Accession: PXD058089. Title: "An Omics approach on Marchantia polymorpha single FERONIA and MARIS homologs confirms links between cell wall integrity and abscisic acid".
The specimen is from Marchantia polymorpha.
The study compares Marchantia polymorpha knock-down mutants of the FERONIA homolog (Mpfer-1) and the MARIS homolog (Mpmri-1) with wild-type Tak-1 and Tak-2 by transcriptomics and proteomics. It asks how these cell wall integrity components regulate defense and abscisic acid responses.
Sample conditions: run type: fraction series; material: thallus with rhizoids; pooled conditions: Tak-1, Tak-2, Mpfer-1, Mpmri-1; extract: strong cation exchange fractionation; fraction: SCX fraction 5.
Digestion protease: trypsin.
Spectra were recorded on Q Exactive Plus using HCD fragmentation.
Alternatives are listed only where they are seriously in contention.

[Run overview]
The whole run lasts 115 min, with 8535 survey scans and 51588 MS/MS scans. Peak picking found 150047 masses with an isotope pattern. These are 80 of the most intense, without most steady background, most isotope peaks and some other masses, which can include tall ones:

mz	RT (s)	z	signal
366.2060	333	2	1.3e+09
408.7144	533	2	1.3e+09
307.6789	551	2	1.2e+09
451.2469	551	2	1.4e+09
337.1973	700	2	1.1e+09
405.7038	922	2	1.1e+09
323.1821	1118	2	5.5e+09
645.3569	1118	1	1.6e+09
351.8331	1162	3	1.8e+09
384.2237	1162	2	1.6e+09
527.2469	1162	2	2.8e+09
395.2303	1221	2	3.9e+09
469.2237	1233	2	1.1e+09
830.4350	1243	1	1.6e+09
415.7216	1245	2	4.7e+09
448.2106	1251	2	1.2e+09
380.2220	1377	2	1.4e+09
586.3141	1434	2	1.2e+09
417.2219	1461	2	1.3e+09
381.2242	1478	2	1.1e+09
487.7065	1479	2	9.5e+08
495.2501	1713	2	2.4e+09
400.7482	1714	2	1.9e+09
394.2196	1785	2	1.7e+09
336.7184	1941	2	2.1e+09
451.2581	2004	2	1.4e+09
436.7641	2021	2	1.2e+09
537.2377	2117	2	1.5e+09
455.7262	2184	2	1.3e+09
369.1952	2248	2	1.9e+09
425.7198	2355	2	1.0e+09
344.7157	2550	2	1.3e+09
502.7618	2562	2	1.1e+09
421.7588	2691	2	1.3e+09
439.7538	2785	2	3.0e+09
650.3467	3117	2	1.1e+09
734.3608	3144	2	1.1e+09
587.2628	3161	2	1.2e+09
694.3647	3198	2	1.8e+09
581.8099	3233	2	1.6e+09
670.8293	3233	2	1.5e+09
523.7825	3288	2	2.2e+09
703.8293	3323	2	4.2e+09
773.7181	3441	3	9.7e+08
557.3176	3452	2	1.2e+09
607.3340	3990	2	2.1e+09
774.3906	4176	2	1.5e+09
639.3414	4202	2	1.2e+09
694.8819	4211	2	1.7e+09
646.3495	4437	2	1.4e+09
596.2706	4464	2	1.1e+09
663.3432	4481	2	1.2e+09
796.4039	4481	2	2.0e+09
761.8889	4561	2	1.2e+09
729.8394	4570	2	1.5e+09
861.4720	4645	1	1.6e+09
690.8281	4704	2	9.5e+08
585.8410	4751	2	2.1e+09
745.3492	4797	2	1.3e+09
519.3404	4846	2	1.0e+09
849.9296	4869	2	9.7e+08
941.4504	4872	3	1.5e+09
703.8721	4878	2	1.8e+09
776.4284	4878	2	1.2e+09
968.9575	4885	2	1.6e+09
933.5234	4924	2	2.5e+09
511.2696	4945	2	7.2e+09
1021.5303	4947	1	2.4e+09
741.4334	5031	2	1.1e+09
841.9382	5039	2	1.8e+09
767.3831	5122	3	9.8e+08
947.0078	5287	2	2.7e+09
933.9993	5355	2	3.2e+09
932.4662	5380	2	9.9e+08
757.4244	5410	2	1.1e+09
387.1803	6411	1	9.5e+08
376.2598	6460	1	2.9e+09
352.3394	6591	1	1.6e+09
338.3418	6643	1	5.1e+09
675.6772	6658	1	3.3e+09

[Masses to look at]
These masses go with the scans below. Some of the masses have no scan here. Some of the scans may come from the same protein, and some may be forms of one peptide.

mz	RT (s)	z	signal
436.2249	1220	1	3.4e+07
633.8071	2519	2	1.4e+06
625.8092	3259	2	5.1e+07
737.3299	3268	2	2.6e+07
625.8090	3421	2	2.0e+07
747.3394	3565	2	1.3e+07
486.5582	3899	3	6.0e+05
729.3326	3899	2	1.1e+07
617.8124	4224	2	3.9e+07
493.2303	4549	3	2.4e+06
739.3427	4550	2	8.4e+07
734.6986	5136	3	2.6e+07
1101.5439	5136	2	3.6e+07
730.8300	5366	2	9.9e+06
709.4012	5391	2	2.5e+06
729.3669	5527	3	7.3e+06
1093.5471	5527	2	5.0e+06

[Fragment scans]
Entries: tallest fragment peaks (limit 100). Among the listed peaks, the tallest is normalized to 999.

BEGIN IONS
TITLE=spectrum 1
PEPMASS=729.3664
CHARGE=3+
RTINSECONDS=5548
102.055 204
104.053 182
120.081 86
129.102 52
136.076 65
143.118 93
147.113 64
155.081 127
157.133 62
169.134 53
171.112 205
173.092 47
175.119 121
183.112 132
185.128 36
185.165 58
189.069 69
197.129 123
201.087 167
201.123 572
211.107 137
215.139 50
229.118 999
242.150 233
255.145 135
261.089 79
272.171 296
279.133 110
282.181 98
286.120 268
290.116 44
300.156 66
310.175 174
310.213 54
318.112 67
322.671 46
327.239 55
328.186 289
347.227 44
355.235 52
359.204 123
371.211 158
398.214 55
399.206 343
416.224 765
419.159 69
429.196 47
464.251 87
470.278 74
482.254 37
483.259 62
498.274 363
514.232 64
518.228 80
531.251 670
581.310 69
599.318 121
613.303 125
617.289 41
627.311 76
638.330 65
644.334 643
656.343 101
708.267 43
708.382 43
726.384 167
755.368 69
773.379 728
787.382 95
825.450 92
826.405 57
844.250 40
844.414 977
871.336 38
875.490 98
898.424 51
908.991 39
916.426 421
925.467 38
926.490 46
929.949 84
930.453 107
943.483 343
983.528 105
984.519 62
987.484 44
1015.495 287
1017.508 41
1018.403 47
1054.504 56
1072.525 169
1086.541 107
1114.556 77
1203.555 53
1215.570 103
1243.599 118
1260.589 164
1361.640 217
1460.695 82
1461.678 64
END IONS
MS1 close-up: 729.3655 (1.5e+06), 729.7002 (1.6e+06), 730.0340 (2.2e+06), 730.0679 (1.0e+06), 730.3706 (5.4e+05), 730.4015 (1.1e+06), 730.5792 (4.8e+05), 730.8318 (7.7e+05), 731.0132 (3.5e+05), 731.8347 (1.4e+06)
Identified fragments:
* 102.055 = a1
* 104.053 = imm(M)
* 143.118 = int VA-CO
* 155.081 = int PG
* 169.134 = int VP-CO
* 171.112 = int VA
* 173.092 = int AE-CO
* 175.119 = y1
* 189.069 = int GM
* 197.129 = int VP
* 201.087 = int AE
* 201.123 = a2
* 211.107 = b2-H2O
* 229.118 = b2
* 255.145 = y2-NH3
* 261.089 = int ME
* 272.171 = y2
* 286.120 = int PGM
* 290.116 = int TGM
* 300.156 = int EVA
* 310.175 = b3-H2O
* 318.112 = int GME
* 322.671 = y6++
* 328.186 = b3
* 359.204 = y3
* 398.214 = y4-H2O
* 399.206 = int PGMI
* 416.224 = y4
* 419.159 = int TGME
* 429.196 = int EVAE
* 464.251 = b5-H2O
* 482.254 = b5
* 498.274 = int PGMIV
* 531.251 = y5
* 599.318 = int PGMIVT
* 613.303 = b6
* 627.311 = y6-NH3
* 644.334 = y6
* 708.382 = b7-H2O
* 726.384 = b7
* 755.368 = y7-H2O
* 773.379 = y7
* 825.450 = b8
* 826.405 = y8-H2O
* 844.414 = y8
* 925.467 = y9-H2O
* 926.490 = b9
* 929.949 = y18++
* 930.453 = y18++ isotope
* 943.483 = y9
* 983.528 = b10
* 1054.504 = y10-H2O
* 1072.525 = y10
* 1114.556 = b11
* 1203.555 = y11
* 1243.599 = b12
* 1260.589 = y12
* 1361.640 = y13
* 1460.695 = y14
Call: EVVPGMIVTGMEVAEIDGSPR 0.99

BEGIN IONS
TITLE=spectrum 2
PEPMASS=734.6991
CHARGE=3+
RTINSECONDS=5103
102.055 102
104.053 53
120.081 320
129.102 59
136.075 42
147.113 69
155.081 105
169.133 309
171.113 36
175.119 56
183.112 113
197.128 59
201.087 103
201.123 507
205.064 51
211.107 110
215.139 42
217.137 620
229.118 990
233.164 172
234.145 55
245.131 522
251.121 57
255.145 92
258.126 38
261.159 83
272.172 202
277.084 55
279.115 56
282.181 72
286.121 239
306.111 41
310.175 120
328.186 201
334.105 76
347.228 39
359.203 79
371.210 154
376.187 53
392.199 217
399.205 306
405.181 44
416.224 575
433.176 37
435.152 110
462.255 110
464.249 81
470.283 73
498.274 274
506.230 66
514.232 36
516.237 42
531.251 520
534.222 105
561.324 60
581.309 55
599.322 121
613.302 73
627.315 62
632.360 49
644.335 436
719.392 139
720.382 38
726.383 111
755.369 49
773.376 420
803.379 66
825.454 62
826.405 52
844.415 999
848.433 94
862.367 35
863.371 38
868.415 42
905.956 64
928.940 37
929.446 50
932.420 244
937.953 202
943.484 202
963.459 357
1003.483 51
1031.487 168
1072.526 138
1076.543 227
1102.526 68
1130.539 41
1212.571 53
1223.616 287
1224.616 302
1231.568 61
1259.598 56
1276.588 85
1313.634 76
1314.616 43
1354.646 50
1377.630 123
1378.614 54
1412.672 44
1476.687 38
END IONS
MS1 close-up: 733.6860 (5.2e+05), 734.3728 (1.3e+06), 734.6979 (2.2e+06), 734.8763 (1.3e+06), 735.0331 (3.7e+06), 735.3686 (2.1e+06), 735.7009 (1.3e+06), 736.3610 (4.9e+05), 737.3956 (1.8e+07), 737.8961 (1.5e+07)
Compared with scan 1, this peptide measures about 16.00 Da heavier. Recurring here: that scan's y3, y4, y5, y6, y7, y8, y9 and y10. Moved by the same mass, divided by the ion's charge: scan 1's b12 to 1259.598, y12 to 1276.588, y13 to 1377.630, y14 to 1476.687, y18++ to 937.953.
Identified fragments:
* 102.055 = a1
* 104.053 = imm(M)
* 155.081 = int PG
* 169.133 = int VP-CO
* 171.113 = int VA
* 175.119 = y1
* 197.128 = int VP
* 201.087 = int AE
* 201.123 = a2
* 205.064 = int GM(+15.99)
* 211.107 = b2-H2O
* 217.137 = int MI-CO
* 229.118 = b2
* 245.131 = int MI
* 255.145 = y2-NH3
* 272.172 = y2
* 277.084 = int M(+15.99)E
* 286.121 = int PGM
* 306.111 = int TGM(+15.99)
* 310.175 = b3-H2O
* 328.186 = b3
* 334.105 = int GM(+15.99)E
* 359.203 = y3
* 399.205 = int PGMI
* 405.181 = int VTGM(+15.99)
* 416.224 = y4
* 433.176 = int GM(+15.99)EV
* 435.152 = int TGM(+15.99)E
* 464.249 = b5-H2O
* 498.274 = int PGMIV
* 531.251 = y5
* 599.322 = int PGMIVT
* 613.302 = b6
* 627.315 = y6-NH3
* 644.335 = y6
* 726.383 = b7
* 755.369 = y7-H2O
* 773.376 = y7
* 825.454 = b8
* 826.405 = y8-H2O
* 844.415 = y8
* 905.956 = y18-CH4SO++
* 928.940 = y18-H2O++
* 929.446 = y18-NH3++
* 937.953 = y18++
* 943.484 = y9
* 1072.526 = y10
* 1259.598 = b12
* 1276.588 = y12
* 1313.634 = y13-CH4SO
* 1377.630 = y13
* 1476.687 = y14
Call: EVVPGMIVTGM(+15.99)EVAEIDGSPR 0.99

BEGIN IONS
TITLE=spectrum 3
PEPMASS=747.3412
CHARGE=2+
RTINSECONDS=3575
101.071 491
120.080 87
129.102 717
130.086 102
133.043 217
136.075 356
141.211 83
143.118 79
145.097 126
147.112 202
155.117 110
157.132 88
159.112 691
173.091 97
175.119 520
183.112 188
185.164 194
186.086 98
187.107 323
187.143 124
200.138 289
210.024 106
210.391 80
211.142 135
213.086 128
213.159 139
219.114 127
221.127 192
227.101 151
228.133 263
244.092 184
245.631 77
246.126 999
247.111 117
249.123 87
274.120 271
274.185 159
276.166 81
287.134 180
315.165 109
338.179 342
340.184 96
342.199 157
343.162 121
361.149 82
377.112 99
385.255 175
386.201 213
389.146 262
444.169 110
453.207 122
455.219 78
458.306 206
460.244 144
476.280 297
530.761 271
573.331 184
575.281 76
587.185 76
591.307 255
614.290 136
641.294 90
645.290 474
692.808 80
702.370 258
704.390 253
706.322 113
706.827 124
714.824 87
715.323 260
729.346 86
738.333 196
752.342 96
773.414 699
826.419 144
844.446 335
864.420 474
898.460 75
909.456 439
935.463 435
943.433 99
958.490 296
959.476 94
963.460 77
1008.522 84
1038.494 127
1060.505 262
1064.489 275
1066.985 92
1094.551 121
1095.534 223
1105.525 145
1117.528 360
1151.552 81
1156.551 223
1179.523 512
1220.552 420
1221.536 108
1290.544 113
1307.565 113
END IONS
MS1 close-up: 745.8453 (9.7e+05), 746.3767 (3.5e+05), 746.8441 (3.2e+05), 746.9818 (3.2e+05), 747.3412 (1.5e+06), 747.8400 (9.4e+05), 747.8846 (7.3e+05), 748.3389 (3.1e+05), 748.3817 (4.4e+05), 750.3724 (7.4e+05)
Identified fragments:
* 133.043 = a1
* 175.119 = y1
* 246.126 = a2
* 274.120 = b2
* 274.185 = y2
* 361.149 = a3
* 377.112 = int DM(+15.99)N
* 389.146 = b3
* 458.306 = y4
* 573.331 = y5
* 702.370 = y6
* 738.333 = precursor-H2O++
* 773.414 = y7
* 844.446 = y8
* 958.490 = y9
* 1105.525 = y10
* 1156.551 = y11-CH4SO
* 1220.552 = y11
Call: C(+57.02)LDM(+15.99)NAAEDAIVR 0.99

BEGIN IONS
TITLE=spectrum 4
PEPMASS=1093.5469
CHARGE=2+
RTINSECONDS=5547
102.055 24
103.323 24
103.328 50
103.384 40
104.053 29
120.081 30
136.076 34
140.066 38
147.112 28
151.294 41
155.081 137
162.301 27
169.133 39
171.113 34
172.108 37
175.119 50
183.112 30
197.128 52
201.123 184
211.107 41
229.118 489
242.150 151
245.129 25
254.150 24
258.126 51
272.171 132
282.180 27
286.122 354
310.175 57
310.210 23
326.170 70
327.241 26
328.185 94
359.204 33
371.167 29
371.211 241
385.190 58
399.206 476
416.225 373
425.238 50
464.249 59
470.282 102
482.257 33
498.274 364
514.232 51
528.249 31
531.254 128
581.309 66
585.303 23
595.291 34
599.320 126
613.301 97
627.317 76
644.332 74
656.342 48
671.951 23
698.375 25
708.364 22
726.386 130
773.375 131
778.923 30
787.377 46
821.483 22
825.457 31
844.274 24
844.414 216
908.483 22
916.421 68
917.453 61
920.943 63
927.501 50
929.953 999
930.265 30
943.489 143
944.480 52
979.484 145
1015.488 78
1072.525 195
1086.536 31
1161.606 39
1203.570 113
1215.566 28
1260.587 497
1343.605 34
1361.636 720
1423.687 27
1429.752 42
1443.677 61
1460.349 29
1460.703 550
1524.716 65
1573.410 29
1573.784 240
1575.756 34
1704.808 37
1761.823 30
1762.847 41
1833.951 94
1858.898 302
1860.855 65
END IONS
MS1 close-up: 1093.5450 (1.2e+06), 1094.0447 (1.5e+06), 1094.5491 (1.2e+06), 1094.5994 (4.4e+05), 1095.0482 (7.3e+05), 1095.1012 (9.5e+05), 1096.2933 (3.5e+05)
Same neutral mass as scan 1, in a different charge state and at about the same time. The peaks in common include that scan's y8, y9, y10, y11, y12, y13, y14 and y18++.
Identified fragments:
* 102.055 = a1
* 104.053 = imm(M)
* 155.081 = int PG
* 169.133 = int VP-CO
* 171.113 = int VA
* 175.119 = y1
* 197.128 = int VP
* 201.123 = a2
* 211.107 = b2-H2O
* 229.118 = b2
* 245.129 = int MI
* 254.150 = int VPG
* 272.171 = y2
* 286.122 = int PGM
* 310.175 = b3-H2O
* 328.185 = b3
* 359.204 = y3
* 385.190 = int VPGM
* 399.206 = int PGMI
* 416.225 = y4
* 425.238 = b4
* 464.249 = b5-H2O
* 482.257 = b5
* 498.274 = int PGMIV
* 528.249 = y10-NH3++
* 531.254 = y5
* 585.303 = a6
* 595.291 = b6-H2O
* 599.320 = int PGMIVT
* 613.301 = b6
* 644.332 = y6
* 726.386 = b7
* 773.375 = y7
* 825.457 = b8
* 844.414 = y8
* 908.483 = b9-H2O
* 920.943 = y18-H2O++
* 929.953 = y18++
* 943.489 = y9
* 979.484 = y19++
* 1072.525 = y10
* 1203.570 = y11
* 1260.587 = y12
* 1361.636 = y13
* 1443.677 = y14-NH3
* 1460.703 = y14
* 1573.784 = y15
* 1858.898 = y18
Call: EVVPGMIVTGMEVAEIDGSPR 0.99

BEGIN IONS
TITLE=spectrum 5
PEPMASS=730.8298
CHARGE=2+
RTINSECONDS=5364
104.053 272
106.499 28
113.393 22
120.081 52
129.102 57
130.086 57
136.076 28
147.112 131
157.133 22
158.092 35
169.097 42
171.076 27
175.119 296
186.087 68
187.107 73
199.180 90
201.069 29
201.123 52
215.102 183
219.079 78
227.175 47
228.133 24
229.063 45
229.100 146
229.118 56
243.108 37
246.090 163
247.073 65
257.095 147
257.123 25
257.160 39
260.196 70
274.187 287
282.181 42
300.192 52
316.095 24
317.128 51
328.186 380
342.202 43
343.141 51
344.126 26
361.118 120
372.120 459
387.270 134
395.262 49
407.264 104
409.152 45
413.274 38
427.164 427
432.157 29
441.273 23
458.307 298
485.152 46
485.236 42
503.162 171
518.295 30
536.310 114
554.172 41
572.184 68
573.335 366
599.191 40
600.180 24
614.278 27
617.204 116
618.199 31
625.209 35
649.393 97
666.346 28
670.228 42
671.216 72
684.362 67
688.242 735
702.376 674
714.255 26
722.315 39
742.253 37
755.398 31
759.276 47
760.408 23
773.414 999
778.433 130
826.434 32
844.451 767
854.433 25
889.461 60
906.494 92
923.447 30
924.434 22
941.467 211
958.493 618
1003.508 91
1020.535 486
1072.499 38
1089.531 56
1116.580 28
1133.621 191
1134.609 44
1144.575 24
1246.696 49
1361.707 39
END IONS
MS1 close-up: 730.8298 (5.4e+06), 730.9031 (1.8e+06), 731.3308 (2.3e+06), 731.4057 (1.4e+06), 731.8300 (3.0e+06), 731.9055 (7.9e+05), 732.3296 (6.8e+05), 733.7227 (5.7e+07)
Compared with scan 3, the neutral mass is about 33.02 Da lighter. The peaks in common include that scan's y1, y2, y4, y5, y6, y7, y8 and y9.
Identified fragments:
* 104.053 = imm(M)
* 158.092 = y1-NH3
* 175.119 = y1
* 186.087 = int NA
* 201.123 = int LD-CO
* 219.079 = int DM-CO
* 229.100 = a2
* 229.118 = int LD
* 246.090 = int MN
* 247.073 = int DM
* 257.095 = b2
* 257.123 = int NAA
* 257.160 = y2-NH3
* 274.187 = y2
* 317.128 = int MNA
* 344.126 = a3
* 361.118 = int DMN
* 372.120 = b3
* 387.270 = y3
* 432.157 = int DMNA
* 458.307 = y4
* 485.152 = b4-H2O
* 503.162 = b4
* 573.335 = y5
* 599.191 = b5-H2O
* 600.180 = b5-NH3
* 617.204 = b5
* 670.228 = b6-H2O
* 671.216 = b6-NH3
* 684.362 = y6-H2O
* 688.242 = b6
* 702.376 = y6
* 722.315 = precursor-NH3++
* 742.253 = b7-NH3
* 755.398 = y7-H2O
* 759.276 = b7
* 773.414 = y7
* 826.434 = y8-H2O
* 844.451 = y8
* 941.467 = y9-NH3
* 958.493 = y9
* 1072.499 = y10-NH3
* 1089.531 = y10
Call: C(+39.99)LDMNAAEDAIVR 0.75

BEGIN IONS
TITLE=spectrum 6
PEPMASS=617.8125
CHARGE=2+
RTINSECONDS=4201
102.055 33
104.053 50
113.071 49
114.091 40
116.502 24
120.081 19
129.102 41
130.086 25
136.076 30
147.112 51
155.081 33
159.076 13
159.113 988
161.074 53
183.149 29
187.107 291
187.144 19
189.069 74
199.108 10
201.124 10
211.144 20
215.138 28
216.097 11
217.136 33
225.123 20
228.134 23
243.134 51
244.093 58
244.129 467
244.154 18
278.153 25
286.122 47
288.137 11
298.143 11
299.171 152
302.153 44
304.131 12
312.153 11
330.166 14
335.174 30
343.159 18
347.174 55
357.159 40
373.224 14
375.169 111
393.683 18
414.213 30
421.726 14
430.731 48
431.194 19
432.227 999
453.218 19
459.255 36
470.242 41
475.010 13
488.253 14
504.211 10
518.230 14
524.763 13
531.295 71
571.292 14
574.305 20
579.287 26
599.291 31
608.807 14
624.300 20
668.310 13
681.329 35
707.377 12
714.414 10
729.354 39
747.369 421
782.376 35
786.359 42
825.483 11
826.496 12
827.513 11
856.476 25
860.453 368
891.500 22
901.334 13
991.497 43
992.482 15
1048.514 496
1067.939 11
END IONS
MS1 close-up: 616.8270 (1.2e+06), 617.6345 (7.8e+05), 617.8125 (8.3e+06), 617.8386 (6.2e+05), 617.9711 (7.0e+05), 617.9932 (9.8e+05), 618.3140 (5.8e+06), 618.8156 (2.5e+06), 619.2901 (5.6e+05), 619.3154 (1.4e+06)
Identified fragments:
* 102.055 = imm(E)
* 104.053 = imm(M)
* 129.102 = y1-H2O
* 130.086 = y1-NH3
* 147.112 = y1
* 155.081 = int PG
* 159.113 = a2
* 161.074 = int GM-CO
* 187.107 = b2
* 189.069 = int GM
* 215.138 = int IE-CO
* 225.123 = int IE-H2O
* 243.134 = int IE
* 244.129 = b3
* 278.153 = y2
* 286.122 = int PGM
* 288.137 = int VGM
* 302.153 = int GMI
* 312.153 = int IES-H2O
* 330.166 = int IES
* 335.174 = y3
* 347.174 = a4
* 357.159 = b4-H2O
* 375.169 = b4
* 421.726 = y8-H2O++
* 430.731 = y8++
* 431.194 = int GMIE
* 432.227 = y4
* 470.242 = b5-H2O
* 488.253 = b5
* 524.763 = y10++
* 531.295 = y5
* 599.291 = b6-H2O
* 608.807 = precursor-H2O++
* 729.354 = y7-H2O
* 747.369 = y7
* 860.453 = y8
* 991.497 = y9
* 1048.514 = y10
Call: SVGMIESVPGMK 0.99

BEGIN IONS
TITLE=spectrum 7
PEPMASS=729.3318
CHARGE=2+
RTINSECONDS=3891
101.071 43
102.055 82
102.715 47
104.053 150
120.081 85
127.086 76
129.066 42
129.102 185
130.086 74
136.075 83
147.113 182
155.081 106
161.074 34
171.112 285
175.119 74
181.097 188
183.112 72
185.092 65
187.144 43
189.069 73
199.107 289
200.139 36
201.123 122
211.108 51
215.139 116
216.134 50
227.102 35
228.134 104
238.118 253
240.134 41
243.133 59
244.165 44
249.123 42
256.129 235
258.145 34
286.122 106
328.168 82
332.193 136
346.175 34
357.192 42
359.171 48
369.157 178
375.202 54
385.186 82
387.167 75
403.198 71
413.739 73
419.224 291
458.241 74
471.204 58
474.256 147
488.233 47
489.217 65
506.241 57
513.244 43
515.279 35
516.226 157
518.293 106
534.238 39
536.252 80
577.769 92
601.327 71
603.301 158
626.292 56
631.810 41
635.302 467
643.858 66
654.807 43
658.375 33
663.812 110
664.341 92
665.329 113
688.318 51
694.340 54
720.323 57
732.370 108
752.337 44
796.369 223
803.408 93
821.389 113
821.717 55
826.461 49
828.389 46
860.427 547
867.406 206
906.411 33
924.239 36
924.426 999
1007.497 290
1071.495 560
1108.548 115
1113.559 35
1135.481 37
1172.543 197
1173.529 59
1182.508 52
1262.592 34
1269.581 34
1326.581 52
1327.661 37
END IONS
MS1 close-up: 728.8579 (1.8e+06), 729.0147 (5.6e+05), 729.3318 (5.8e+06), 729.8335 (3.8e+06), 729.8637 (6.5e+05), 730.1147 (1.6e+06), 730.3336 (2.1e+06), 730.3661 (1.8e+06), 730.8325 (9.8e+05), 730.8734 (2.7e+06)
Identified fragments:
* 101.071 = imm(Q)
* 104.053 = imm(M)
* 120.081 = imm(F)
* 127.086 = int GP-CO
* 129.066 = int GA
* 129.102 = y1-H2O
* 130.086 = y1-NH3
* 147.113 = y1
* 155.081 = int GP
* 161.074 = a2
* 171.112 = int PT-CO
* 181.097 = int PT-H2O
* 189.069 = b2
* 199.107 = int PT
* 238.118 = int GPT-H2O
* 249.123 = int TF
* 256.129 = int GPT
* 258.145 = y2-NH3
* 286.122 = b3
* 328.168 = int PTF-H2O
* 332.193 = y3
* 346.175 = int PTF
* 369.157 = b4-H2O
* 387.167 = b4
* 403.198 = int GPTF
* 419.224 = y4
* 506.241 = a5
* 516.226 = b5-H2O
* 518.293 = y5
* 534.238 = b5
* 536.252 = y10++
* 577.769 = y11-H2O++
* 601.327 = y6-CH4SO
* 603.301 = y12-CH4SO++
* 626.292 = y12-H2O++
* 631.810 = y13-CH4SO++
* 635.302 = y12++
* 654.807 = y13-H2O++
* 663.812 = y13++
* 665.329 = y6
* 720.323 = precursor-H2O++
* 732.370 = y7-CH4SO
* 796.369 = y7
* 803.408 = y8-CH4SO
* 860.427 = y9-CH4SO
* 867.406 = y8
* 906.411 = y9-H2O
* 924.426 = y9
* 1007.497 = y10-CH4SO
* 1071.495 = y10
* 1108.548 = y11-CH4SO
* 1172.543 = y11
Call: MGPTFGAMM(+15.99)VSGQK 0.95

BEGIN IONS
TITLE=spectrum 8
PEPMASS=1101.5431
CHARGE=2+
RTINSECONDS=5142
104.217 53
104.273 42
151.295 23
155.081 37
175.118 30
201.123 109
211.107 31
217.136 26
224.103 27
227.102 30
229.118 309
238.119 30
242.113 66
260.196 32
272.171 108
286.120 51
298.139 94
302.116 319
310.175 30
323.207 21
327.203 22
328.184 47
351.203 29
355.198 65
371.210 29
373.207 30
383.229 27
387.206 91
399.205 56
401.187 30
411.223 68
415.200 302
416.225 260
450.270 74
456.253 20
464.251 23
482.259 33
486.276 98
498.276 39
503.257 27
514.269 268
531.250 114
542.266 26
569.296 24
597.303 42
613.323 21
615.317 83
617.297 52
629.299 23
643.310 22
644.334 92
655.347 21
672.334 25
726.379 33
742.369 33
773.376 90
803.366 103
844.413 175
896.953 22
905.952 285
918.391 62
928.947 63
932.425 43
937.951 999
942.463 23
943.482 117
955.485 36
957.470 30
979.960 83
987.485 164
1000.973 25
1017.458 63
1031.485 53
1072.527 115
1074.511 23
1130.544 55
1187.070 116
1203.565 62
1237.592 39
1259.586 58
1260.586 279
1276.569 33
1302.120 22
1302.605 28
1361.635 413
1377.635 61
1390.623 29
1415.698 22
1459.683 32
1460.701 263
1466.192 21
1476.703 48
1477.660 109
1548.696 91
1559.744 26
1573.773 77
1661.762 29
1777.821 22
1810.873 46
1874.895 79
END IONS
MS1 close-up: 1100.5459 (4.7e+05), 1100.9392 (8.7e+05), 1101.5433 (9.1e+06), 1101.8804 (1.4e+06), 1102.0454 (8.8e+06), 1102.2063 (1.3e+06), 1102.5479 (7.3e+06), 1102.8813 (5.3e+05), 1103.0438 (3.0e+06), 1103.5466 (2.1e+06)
The same neutral mass as scan 2, in a different charge state. A modification may sit on another residue here, which would move the fragments between the two sites. Shared peaks include that scan's y4, y5, y6, y7, y8, y9, y10 and y18++.
Identified fragments:
* 155.081 = int PG
* 175.118 = y1
* 201.123 = a2
* 211.107 = b2-H2O
* 224.103 = int GSP-H2O
* 229.118 = b2
* 242.113 = int GSP
* 272.171 = y2
* 302.116 = int PGM(+15.99)
* 310.175 = b3-H2O
* 328.184 = b3
* 401.187 = int VPGM(+15.99)
* 415.200 = int PGM(+15.99)I
* 416.225 = y4
* 464.251 = b5-H2O
* 482.259 = b5
* 514.269 = int PGM(+15.99)IV
* 531.250 = y5
* 615.317 = int PGM(+15.99)IVT
* 629.299 = b6
* 644.334 = y6
* 773.376 = y7
* 844.413 = y8
* 905.952 = y18-CH4SO++
* 928.947 = y18-H2O++
* 937.951 = y18++
* 943.482 = y9
* 955.485 = y19-CH4SO++
* 987.485 = y19++
* 1072.527 = y10
* 1203.565 = y11
* 1259.586 = b12
* 1260.586 = y12
* 1361.635 = y13
* 1460.701 = y14
* 1573.773 = y15
* 1874.895 = y18
Call: EVVPGM(+15.99)IVTGMEVAEIDGSPR 0.99
Probable co-eluting peptide: LMPEAIASMEIVDGEGGPGSSR, charge 2, m/z 1102.02; its peaks: y5 503.257, b5 542.266, y7 617.297, b6 655.347, b7 726.379, y9 803.366, y10 918.391, y11 1017.458, y12 1130.544, y14 1390.623, y15 1477.660, y16 1548.696

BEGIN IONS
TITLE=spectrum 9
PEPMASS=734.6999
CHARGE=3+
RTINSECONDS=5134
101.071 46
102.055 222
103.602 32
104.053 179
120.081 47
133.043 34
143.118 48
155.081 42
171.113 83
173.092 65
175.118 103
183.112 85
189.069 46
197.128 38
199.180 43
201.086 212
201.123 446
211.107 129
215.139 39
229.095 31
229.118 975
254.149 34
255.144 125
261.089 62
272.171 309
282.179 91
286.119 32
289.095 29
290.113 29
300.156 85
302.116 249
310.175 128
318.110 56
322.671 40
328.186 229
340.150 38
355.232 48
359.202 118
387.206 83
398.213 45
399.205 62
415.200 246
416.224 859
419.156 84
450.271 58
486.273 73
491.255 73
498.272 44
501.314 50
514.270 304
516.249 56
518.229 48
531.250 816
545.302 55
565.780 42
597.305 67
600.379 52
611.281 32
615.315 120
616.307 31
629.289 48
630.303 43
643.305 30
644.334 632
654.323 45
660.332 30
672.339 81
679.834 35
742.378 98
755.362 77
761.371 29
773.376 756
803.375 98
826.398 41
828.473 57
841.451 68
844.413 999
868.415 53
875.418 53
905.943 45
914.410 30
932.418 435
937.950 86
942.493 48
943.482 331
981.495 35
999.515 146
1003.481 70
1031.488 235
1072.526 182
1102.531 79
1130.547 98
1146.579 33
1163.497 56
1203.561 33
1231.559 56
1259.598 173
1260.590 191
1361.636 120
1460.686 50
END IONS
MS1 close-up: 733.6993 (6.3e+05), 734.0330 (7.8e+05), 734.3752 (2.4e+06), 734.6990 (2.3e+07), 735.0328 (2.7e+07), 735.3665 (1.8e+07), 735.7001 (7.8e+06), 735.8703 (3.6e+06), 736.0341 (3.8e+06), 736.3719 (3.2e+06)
Same precursor as scan 2. A modification may sit on another residue here, which would move the fragments between the two sites. Recurring here: scan 2's y4, y5, y6, y7, y8, y9, y10 and y18++.
Identified fragments:
* 102.055 = a1
* 104.053 = imm(M)
* 143.118 = int VA-CO
* 155.081 = int PG
* 171.113 = int VA
* 173.092 = int AE-CO
* 175.118 = y1
* 189.069 = int GM
* 197.128 = int VP
* 201.086 = int AE
* 201.123 = a2
* 211.107 = b2-H2O
* 229.118 = b2
* 254.149 = int VPG
* 255.144 = y2-NH3
* 261.089 = int ME
* 272.171 = y2
* 300.156 = int EVA
* 302.116 = int PGM(+15.99)
* 310.175 = b3-H2O
* 318.110 = int GME
* 322.671 = y6++
* 328.186 = b3
* 359.202 = y3
* 398.213 = y4-H2O
* 415.200 = int PGM(+15.99)I
* 416.224 = y4
* 419.156 = int TGME
* 514.270 = int PGM(+15.99)IV
* 531.250 = y5
* 611.281 = b6-H2O
* 615.315 = int PGM(+15.99)IVT
* 629.289 = b6
* 644.334 = y6
* 742.378 = b7
* 755.362 = y7-H2O
* 773.376 = y7
* 826.398 = y8-H2O
* 841.451 = b8
* 844.413 = y8
* 937.950 = y18++
* 942.493 = b9
* 943.482 = y9
* 999.515 = b10
* 1072.526 = y10
* 1130.547 = b11
* 1203.561 = y11
* 1259.598 = b12
* 1260.590 = y12
* 1361.636 = y13
Call: EVVPGM(+15.99)IVTGMEVAEIDGSPR 0.99

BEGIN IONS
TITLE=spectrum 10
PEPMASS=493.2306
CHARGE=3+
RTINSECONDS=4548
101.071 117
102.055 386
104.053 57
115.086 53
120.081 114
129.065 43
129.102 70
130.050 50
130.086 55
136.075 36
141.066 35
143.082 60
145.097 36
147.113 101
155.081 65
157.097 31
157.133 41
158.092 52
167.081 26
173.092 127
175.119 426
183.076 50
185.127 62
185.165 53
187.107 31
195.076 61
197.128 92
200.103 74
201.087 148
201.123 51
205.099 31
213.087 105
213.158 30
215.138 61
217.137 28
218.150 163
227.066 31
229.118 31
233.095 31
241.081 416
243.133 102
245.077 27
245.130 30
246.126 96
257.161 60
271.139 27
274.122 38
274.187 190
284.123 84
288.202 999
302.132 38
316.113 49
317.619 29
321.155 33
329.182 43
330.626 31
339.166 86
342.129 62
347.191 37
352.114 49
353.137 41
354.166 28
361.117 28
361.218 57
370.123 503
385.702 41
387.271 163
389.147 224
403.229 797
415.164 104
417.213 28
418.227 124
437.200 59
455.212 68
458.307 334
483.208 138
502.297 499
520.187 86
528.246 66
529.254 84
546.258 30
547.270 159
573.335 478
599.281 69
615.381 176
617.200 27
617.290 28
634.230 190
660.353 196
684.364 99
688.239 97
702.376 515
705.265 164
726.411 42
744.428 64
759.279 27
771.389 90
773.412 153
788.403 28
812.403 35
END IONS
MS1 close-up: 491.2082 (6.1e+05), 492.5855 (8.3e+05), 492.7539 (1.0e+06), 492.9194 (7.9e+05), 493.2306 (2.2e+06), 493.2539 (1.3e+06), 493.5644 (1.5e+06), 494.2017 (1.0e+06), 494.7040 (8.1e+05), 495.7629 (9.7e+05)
Against scan 3, this peptide measures about 16.00 Da lighter. The peaks in common include scan 3's b2, b3, y1, y2, y4, y5, y6 and y7.
Identified fragments:
* 102.055 = imm(E)
* 104.053 = imm(M)
* 158.092 = y1-NH3
* 175.119 = y1
* 246.126 = a2
* 257.161 = y2-NH3
* 274.122 = b2
* 274.187 = y2
* 316.113 = int AED
* 361.117 = int DMN
* 387.271 = y3
* 389.147 = b3
* 458.307 = y4
* 520.187 = b4
* 573.335 = y5
* 617.200 = b5-NH3
* 634.230 = b5
* 684.364 = y6-H2O
* 688.239 = b6-NH3
* 702.376 = y6
* 705.265 = b6
* 759.279 = b7-NH3
* 773.412 = y7
Call: C(+57.02)LDMNAAEDAIVR 0.99
Probable co-eluting peptide: EATMLAAQLEAEAK, charge 3, m/z 492.59; its peaks: y1 147.113, b2 201.087, y2 218.150, b3 302.132, y3 347.191, y4 418.227, b5 546.258, y5 547.270, b6 617.290, y6 660.353

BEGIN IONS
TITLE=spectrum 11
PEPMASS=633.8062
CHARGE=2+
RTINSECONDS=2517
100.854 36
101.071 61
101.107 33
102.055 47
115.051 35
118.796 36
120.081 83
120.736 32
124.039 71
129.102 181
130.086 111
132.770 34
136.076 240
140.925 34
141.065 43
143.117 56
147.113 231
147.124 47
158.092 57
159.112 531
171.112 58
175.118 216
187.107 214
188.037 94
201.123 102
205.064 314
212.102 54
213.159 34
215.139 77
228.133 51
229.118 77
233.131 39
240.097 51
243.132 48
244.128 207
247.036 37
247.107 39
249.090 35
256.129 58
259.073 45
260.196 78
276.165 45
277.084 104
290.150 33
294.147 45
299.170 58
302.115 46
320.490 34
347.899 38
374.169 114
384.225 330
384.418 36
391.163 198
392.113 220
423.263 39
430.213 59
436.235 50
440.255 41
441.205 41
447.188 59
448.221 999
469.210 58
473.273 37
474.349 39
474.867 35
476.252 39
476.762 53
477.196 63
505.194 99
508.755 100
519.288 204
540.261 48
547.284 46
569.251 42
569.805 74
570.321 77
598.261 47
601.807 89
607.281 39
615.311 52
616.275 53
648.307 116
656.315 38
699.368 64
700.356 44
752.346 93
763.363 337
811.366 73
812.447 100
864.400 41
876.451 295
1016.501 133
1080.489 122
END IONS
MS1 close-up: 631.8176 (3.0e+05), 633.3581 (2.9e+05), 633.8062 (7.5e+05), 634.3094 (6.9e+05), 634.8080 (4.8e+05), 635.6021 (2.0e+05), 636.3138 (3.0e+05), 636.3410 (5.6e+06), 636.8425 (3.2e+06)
Relative to scan 6, this peptide measures about 31.99 Da heavier. Recurring here: scan 6's b2, b3 and y1.
Identified fragments:
* 101.107 = imm(K)
* 102.055 = imm(E)
* 129.102 = y1-H2O
* 130.086 = y1-NH3
* 147.113 = y1
* 159.112 = a2
* 187.107 = b2
* 244.128 = b3
* 294.147 = y2
* 302.115 = int PGM(+15.99)
* 384.225 = y4-CH4SO
* 391.163 = b4
* 430.213 = y8-NH3++
* 447.188 = int GM(+15.99)IE
* 448.221 = y4
* 477.196 = int M(+15.99)IES
* 547.284 = y5
* 570.321 = y6-CH4SO
* 601.807 = precursor-CH4SO++
* 699.368 = y7-CH4SO
* 763.363 = y7
* 812.447 = y8-CH4SO
* 876.451 = y8
* 1016.501 = y10-CH4SO
Call: SVGM(+15.99)IESVPGM(+15.99)K 0.99

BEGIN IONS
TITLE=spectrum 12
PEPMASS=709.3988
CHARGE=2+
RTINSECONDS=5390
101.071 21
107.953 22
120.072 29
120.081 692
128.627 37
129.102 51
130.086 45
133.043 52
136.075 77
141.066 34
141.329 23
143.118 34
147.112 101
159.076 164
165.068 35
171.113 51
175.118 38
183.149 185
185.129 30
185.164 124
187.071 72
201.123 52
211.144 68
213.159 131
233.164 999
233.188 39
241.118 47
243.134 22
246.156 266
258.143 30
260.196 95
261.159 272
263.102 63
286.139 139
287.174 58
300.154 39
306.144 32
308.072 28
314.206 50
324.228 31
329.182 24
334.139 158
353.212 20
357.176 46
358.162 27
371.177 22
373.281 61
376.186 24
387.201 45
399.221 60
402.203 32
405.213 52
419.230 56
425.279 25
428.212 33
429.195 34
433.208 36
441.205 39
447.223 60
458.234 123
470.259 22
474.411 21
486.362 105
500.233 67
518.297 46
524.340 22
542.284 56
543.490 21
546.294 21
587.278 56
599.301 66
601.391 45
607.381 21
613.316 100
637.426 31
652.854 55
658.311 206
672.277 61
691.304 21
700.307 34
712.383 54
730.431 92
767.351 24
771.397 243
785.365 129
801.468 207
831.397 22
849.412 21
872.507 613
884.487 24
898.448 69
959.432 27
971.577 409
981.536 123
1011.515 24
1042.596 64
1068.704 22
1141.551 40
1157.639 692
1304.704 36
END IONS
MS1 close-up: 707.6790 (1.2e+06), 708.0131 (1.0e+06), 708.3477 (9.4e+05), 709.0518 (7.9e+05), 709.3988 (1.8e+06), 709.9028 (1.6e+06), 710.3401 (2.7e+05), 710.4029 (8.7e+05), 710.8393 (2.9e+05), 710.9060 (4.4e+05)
Identified fragments:
* 120.081 = imm(F)
* 129.102 = y1-H2O
* 130.086 = y1-NH3
* 143.118 = int AV-CO
* 147.112 = y1
* 159.076 = int N(+0.98)A-CO
* 171.113 = int AV
* 187.071 = int N(+0.98)A
* 233.164 = a2
* 260.196 = y2
* 261.159 = b2
* 263.102 = int FN(+0.98)
* 286.139 = int N(+0.98)AV
* 334.139 = int FN(+0.98)A
* 357.176 = int N(+0.98)AVA
* 358.162 = int EDL
* 373.281 = y3
* 376.186 = b3
* 419.230 = a4
* 429.195 = int AEDL
* 433.208 = int FN(+0.98)AV
* 447.223 = b4
* 486.362 = y4
* 518.297 = a5
* 546.294 = b5
* 601.391 = y5
* 652.854 = y12++
* 730.431 = y6
* 801.468 = y7
* 872.507 = y8
* 971.577 = y9
* 1157.639 = y11
* 1304.704 = y12
Call: LFN(+0.98)AVAAEDLIIK 0.99

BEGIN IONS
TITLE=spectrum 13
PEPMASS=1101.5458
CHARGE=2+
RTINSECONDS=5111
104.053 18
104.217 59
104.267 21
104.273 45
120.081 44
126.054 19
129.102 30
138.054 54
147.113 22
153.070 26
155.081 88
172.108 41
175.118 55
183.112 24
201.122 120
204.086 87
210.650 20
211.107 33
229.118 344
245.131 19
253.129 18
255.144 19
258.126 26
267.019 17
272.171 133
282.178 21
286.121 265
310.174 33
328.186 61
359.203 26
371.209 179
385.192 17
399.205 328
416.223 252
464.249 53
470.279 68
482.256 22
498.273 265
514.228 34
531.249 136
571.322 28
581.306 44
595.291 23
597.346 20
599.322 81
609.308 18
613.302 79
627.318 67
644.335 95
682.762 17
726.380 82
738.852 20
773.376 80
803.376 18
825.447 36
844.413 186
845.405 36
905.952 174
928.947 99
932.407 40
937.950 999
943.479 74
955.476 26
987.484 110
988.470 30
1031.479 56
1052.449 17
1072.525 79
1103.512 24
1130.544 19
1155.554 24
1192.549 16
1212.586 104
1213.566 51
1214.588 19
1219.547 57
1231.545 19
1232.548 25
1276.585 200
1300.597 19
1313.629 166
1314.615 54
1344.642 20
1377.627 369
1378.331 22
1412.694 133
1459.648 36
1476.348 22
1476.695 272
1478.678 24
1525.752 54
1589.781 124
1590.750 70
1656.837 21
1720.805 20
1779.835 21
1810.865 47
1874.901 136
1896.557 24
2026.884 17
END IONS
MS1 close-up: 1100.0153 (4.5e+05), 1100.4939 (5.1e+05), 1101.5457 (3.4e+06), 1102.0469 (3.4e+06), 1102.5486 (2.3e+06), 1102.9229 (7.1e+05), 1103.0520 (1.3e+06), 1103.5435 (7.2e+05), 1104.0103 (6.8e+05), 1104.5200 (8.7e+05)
The same neutral mass as scan 9, in a different charge state and at about the same time. A modification may sit on another residue here, which would move the fragments between the two sites. The peaks in common include that scan's y4, y5, y6, y7, y8, y9, y10 and y18++.
Identified fragments:
* 104.053 = imm(M)
* 155.081 = int PG
* 175.118 = y1
* 201.122 = a2
* 211.107 = b2-H2O
* 229.118 = b2
* 245.131 = int MI
* 255.144 = y2-NH3
* 272.171 = y2
* 286.121 = int PGM
* 310.174 = b3-H2O
* 328.186 = b3
* 359.203 = y3
* 385.192 = int VPGM
* 399.205 = int PGMI
* 416.223 = y4
* 464.249 = b5-H2O
* 482.256 = b5
* 498.273 = int PGMIV
* 514.228 = y5-NH3
* 531.249 = y5
* 595.291 = b6-H2O
* 599.322 = int PGMIVT
* 613.302 = b6
* 644.335 = y6
* 726.380 = b7
* 738.852 = y14++
* 773.376 = y7
* 825.447 = b8
* 844.413 = y8
* 905.952 = y18-CH4SO++
* 928.947 = y18-H2O++
* 937.950 = y18++
* 943.479 = y9
* 987.484 = y19++
* 1072.525 = y10
* 1130.544 = b11
* 1155.554 = y11-CH4SO
* 1212.586 = y12-CH4SO
* 1219.547 = y11
* 1276.585 = y12
* 1313.629 = y13-CH4SO
* 1377.627 = y13
* 1412.694 = y14-CH4SO
* 1476.695 = y14
* 1589.781 = y15
* 1720.805 = y16
* 1874.901 = y18
Call: EVVPGMIVTGM(+15.99)EVAEIDGSPR 0.99

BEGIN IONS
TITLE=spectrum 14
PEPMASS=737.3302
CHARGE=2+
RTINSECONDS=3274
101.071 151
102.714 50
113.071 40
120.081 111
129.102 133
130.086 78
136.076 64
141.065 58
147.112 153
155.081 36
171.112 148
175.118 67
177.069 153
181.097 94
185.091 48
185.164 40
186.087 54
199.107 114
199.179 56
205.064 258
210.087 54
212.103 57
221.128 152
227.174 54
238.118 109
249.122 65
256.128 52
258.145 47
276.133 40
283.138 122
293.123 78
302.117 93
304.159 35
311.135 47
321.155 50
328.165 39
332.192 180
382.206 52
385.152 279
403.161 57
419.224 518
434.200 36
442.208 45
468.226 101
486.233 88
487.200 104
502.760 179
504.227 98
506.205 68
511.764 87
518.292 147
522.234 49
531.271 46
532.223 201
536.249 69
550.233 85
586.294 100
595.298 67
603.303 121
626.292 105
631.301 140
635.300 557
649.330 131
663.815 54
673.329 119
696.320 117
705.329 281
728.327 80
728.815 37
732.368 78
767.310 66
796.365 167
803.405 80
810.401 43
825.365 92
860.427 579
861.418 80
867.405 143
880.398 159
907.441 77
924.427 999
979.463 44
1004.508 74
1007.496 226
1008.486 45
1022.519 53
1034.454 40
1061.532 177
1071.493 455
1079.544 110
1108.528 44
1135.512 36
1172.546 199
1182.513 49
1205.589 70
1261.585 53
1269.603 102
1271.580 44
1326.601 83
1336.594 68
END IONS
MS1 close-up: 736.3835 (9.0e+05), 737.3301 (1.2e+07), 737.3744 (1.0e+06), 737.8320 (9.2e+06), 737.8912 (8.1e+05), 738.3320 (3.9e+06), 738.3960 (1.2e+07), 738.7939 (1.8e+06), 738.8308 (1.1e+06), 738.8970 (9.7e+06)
Relative to scan 7, this peptide measures about 16.00 Da heavier. Recurring here: that scan's y7, y8, y9, y10, y10++, y11, y12++ and y13++. Shifted by that mass: scan 7's b2 to 205.064, b3 to 302.117, b4 to 403.161, b5 to 550.233.
Identified fragments:
* 101.071 = imm(Q)
* 120.081 = imm(F)
* 129.102 = y1-H2O
* 130.086 = y1-NH3
* 141.065 = b2-CH4SO
* 147.112 = y1
* 155.081 = int GP
* 171.112 = int PT-CO
* 177.069 = a2
* 181.097 = int PT-H2O
* 186.087 = int GQ
* 199.107 = int PT
* 205.064 = b2
* 221.128 = int TF-CO
* 238.118 = b3-CH4SO
* 249.122 = int TF
* 256.128 = int GPT
* 258.145 = y2-NH3
* 276.133 = int FGA
* 302.117 = b3
* 332.192 = y3
* 385.152 = b4-H2O
* 403.161 = b4
* 419.224 = y4
* 434.200 = y8++
* 486.233 = b5-CH4SO
* 518.292 = y5
* 522.234 = a5
* 532.223 = b5-H2O
* 536.249 = y10++
* 550.233 = b5
* 603.303 = y12-CH4SO++
* 626.292 = y12-H2O++
* 635.300 = y12++
* 649.330 = y6
* 663.815 = y13++
* 705.329 = precursor-CH4SO++
* 728.327 = precursor-H2O++
* 728.815 = precursor-NH3++
* 732.368 = y7-CH4SO
* 796.365 = y7
* 803.405 = y8-CH4SO
* 860.427 = y9-CH4SO
* 867.405 = y8
* 924.427 = y9
* 1007.496 = y10-CH4SO
* 1071.493 = y10
* 1172.546 = y11
* 1205.589 = y12-CH4SO
* 1269.603 = y12
* 1326.601 = y13
Call: M(+15.99)GPTFGAM(+15.99)MVSGQK 0.95

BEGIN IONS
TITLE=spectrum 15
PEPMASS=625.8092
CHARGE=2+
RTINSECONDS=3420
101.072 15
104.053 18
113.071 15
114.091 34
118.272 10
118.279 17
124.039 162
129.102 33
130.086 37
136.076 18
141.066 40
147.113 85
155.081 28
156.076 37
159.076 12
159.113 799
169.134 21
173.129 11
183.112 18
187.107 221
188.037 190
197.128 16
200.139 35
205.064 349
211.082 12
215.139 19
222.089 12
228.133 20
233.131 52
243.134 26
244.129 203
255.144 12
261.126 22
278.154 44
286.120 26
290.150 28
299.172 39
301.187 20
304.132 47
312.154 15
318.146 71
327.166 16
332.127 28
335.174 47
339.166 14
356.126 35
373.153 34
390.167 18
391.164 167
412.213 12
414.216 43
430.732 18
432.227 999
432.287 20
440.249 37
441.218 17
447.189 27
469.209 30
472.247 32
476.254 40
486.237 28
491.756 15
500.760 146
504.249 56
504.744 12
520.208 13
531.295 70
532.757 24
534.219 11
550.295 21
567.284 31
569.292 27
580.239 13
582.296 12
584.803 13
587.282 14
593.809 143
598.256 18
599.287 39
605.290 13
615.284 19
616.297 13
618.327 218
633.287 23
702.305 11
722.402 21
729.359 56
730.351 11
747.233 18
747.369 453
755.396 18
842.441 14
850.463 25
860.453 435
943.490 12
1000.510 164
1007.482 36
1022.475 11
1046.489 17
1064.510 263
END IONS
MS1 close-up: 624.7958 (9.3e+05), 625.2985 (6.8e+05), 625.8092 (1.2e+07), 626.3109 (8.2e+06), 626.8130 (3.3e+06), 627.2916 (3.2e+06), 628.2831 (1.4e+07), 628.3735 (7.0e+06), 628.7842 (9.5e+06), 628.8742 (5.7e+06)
Compared with scan 11, this peptide measures about 15.99 Da lighter. The peaks in common include scan 11's b2, b3, b4 and y1. Moved by the same mass: scan 11's y2 to 278.154, y4 to 432.227, y5 to 531.295, y7 to 747.369, y8 to 860.453.
Identified fragments:
* 104.053 = imm(M)
* 129.102 = y1-H2O
* 130.086 = y1-NH3
* 147.113 = y1
* 155.081 = int PG
* 159.113 = a2
* 169.134 = int VP-CO
* 187.107 = b2
* 197.128 = int VP
* 205.064 = int GM(+15.99)
* 215.139 = int IE-CO
* 243.134 = int IE
* 244.129 = b3
* 261.126 = y2-NH3
* 278.154 = y2
* 286.120 = int PGM
* 304.132 = int VGM(+15.99)
* 318.146 = y3-NH3
* 327.166 = b4-CH4SO
* 335.174 = y3
* 373.153 = b4-H2O
* 390.167 = int M(+15.99)IE
* 391.164 = b4
* 414.216 = y4-H2O
* 430.732 = y8++
* 432.227 = y4
* 440.249 = b5-CH4SO
* 447.189 = int GM(+15.99)IE
* 476.254 = a5
* 486.237 = b5-H2O
* 500.760 = y10-CH4SO++
* 504.249 = b5
* 531.295 = y5
* 532.757 = y10++
* 550.295 = y11-CH4SO++
* 569.292 = b6-CH4SO
* 582.296 = y11++
* 593.809 = precursor-CH4SO++
* 615.284 = b6-H2O
* 618.327 = y6
* 633.287 = b6
* 702.305 = b7-H2O
* 729.359 = y7-H2O
* 747.369 = y7
* 755.396 = b8-CH4SO
* 842.441 = y8-H2O
* 860.453 = y8
* 943.490 = y9-CH4SO
* 1000.510 = y10-CH4SO
* 1007.482 = y9
* 1064.510 = y10
Call: SVGM(+15.99)IESVPGMK 0.99

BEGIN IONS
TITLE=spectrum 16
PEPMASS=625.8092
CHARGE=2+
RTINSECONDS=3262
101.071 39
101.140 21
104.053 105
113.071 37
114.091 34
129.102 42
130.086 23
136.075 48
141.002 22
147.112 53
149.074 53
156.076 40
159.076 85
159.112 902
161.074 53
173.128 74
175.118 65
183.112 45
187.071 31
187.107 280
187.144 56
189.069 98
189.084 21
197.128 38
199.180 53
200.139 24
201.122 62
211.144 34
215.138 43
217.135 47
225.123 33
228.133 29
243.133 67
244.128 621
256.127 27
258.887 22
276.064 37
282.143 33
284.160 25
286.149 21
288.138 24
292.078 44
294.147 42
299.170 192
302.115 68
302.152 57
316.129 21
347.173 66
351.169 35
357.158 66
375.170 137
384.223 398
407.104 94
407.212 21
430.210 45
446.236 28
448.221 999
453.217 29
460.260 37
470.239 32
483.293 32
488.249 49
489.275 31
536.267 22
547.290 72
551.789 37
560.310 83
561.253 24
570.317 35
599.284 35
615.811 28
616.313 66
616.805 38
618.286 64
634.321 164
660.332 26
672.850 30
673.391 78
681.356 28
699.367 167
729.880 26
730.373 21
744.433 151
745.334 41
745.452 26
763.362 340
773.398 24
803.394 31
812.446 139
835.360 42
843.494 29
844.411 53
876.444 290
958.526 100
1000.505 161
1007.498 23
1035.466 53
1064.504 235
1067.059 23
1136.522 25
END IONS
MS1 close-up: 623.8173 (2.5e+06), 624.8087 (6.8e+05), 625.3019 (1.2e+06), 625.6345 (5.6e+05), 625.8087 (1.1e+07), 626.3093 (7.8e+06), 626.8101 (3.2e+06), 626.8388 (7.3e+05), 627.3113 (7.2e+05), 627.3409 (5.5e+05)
The same precursor as scan 15, but 3 min earlier. A modification may sit on another residue here, which would move the fragments between the two sites. Recurring here: that scan's b2, b3, y1 and y10.
Identified fragments:
* 104.053 = imm(M)
* 129.102 = y1-H2O
* 130.086 = y1-NH3
* 147.112 = y1
* 159.112 = a2
* 161.074 = int GM-CO
* 187.107 = b2
* 189.069 = int GM
* 197.128 = int VP
* 215.138 = int IE-CO
* 225.123 = int IE-H2O
* 243.133 = int IE
* 244.128 = b3
* 284.160 = int SVP
* 288.138 = int VGM
* 294.147 = y2
* 302.115 = int PGM(+15.99)
* 302.152 = int GMI
* 347.173 = a4
* 351.169 = y3
* 357.158 = b4-H2O
* 375.170 = b4
* 384.223 = y4-CH4SO
* 430.210 = y8-NH3++
* 448.221 = y4
* 460.260 = a5
* 470.239 = b5-H2O
* 483.293 = y5-CH4SO
* 488.249 = b5
* 547.290 = y5
* 599.284 = b6-H2O
* 616.313 = y6-H2O
* 616.805 = precursor-H2O++
* 634.321 = y6
* 699.367 = y7-CH4SO
* 763.362 = y7
* 803.394 = b8
* 812.446 = y8-CH4SO
* 876.444 = y8
* 1000.505 = y10-CH4SO
* 1064.504 = y10
Call: SVGMIESVPGM(+15.99)K 0.99

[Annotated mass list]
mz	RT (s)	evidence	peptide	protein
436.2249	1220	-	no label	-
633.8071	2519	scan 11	SVGM(+15.99)IESVPGM(+15.99)K	THI1
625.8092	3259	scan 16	SVGMIESVPGM(+15.99)K	THI1
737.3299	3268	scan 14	M(+15.99)GPTFGAM(+15.99)MVSGQK	THI1
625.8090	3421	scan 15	SVGM(+15.99)IESVPGMK	THI1
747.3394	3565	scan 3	C(+57.02)LDM(+15.99)NAAEDAIVR	THI1
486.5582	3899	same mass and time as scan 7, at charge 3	MGPTFGAMM(+15.99)VSGQK	THI1
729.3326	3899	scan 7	MGPTFGAMM(+15.99)VSGQK	THI1
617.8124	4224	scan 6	SVGMIESVPGMK	THI1
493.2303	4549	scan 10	C(+57.02)LDMNAAEDAIVR	THI1
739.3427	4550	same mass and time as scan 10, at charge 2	C(+57.02)LDMNAAEDAIVR	THI1
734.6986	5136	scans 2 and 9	EVVPGMIVTGM(+15.99)EVAEIDGSPR	THI1
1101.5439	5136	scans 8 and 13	EVVPGMIVTGM(+15.99)EVAEIDGSPR	THI1
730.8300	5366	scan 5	C(+39.99)LDMNAAEDAIVR (uncertain)	THI1, if the peptide is right
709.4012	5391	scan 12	LFN(+0.98)AVAAEDLIIK	THI1
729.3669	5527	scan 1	EVVPGMIVTGMEVAEIDGSPR	THI1
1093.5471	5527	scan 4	EVVPGMIVTGMEVAEIDGSPR	THI1

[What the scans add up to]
- Scans 1, 2, 3, 4, 6, 7, 8, 9, 10, 11, 12, 13, 14, 15 and 16: 5 peptides of Thiamine thiazole synthase, chloroplastic (THI1, A0A176WS53). These scans cover residues 191-203, 257-281 and 285-319 of its 359 residues. Scan 5 may belong here too.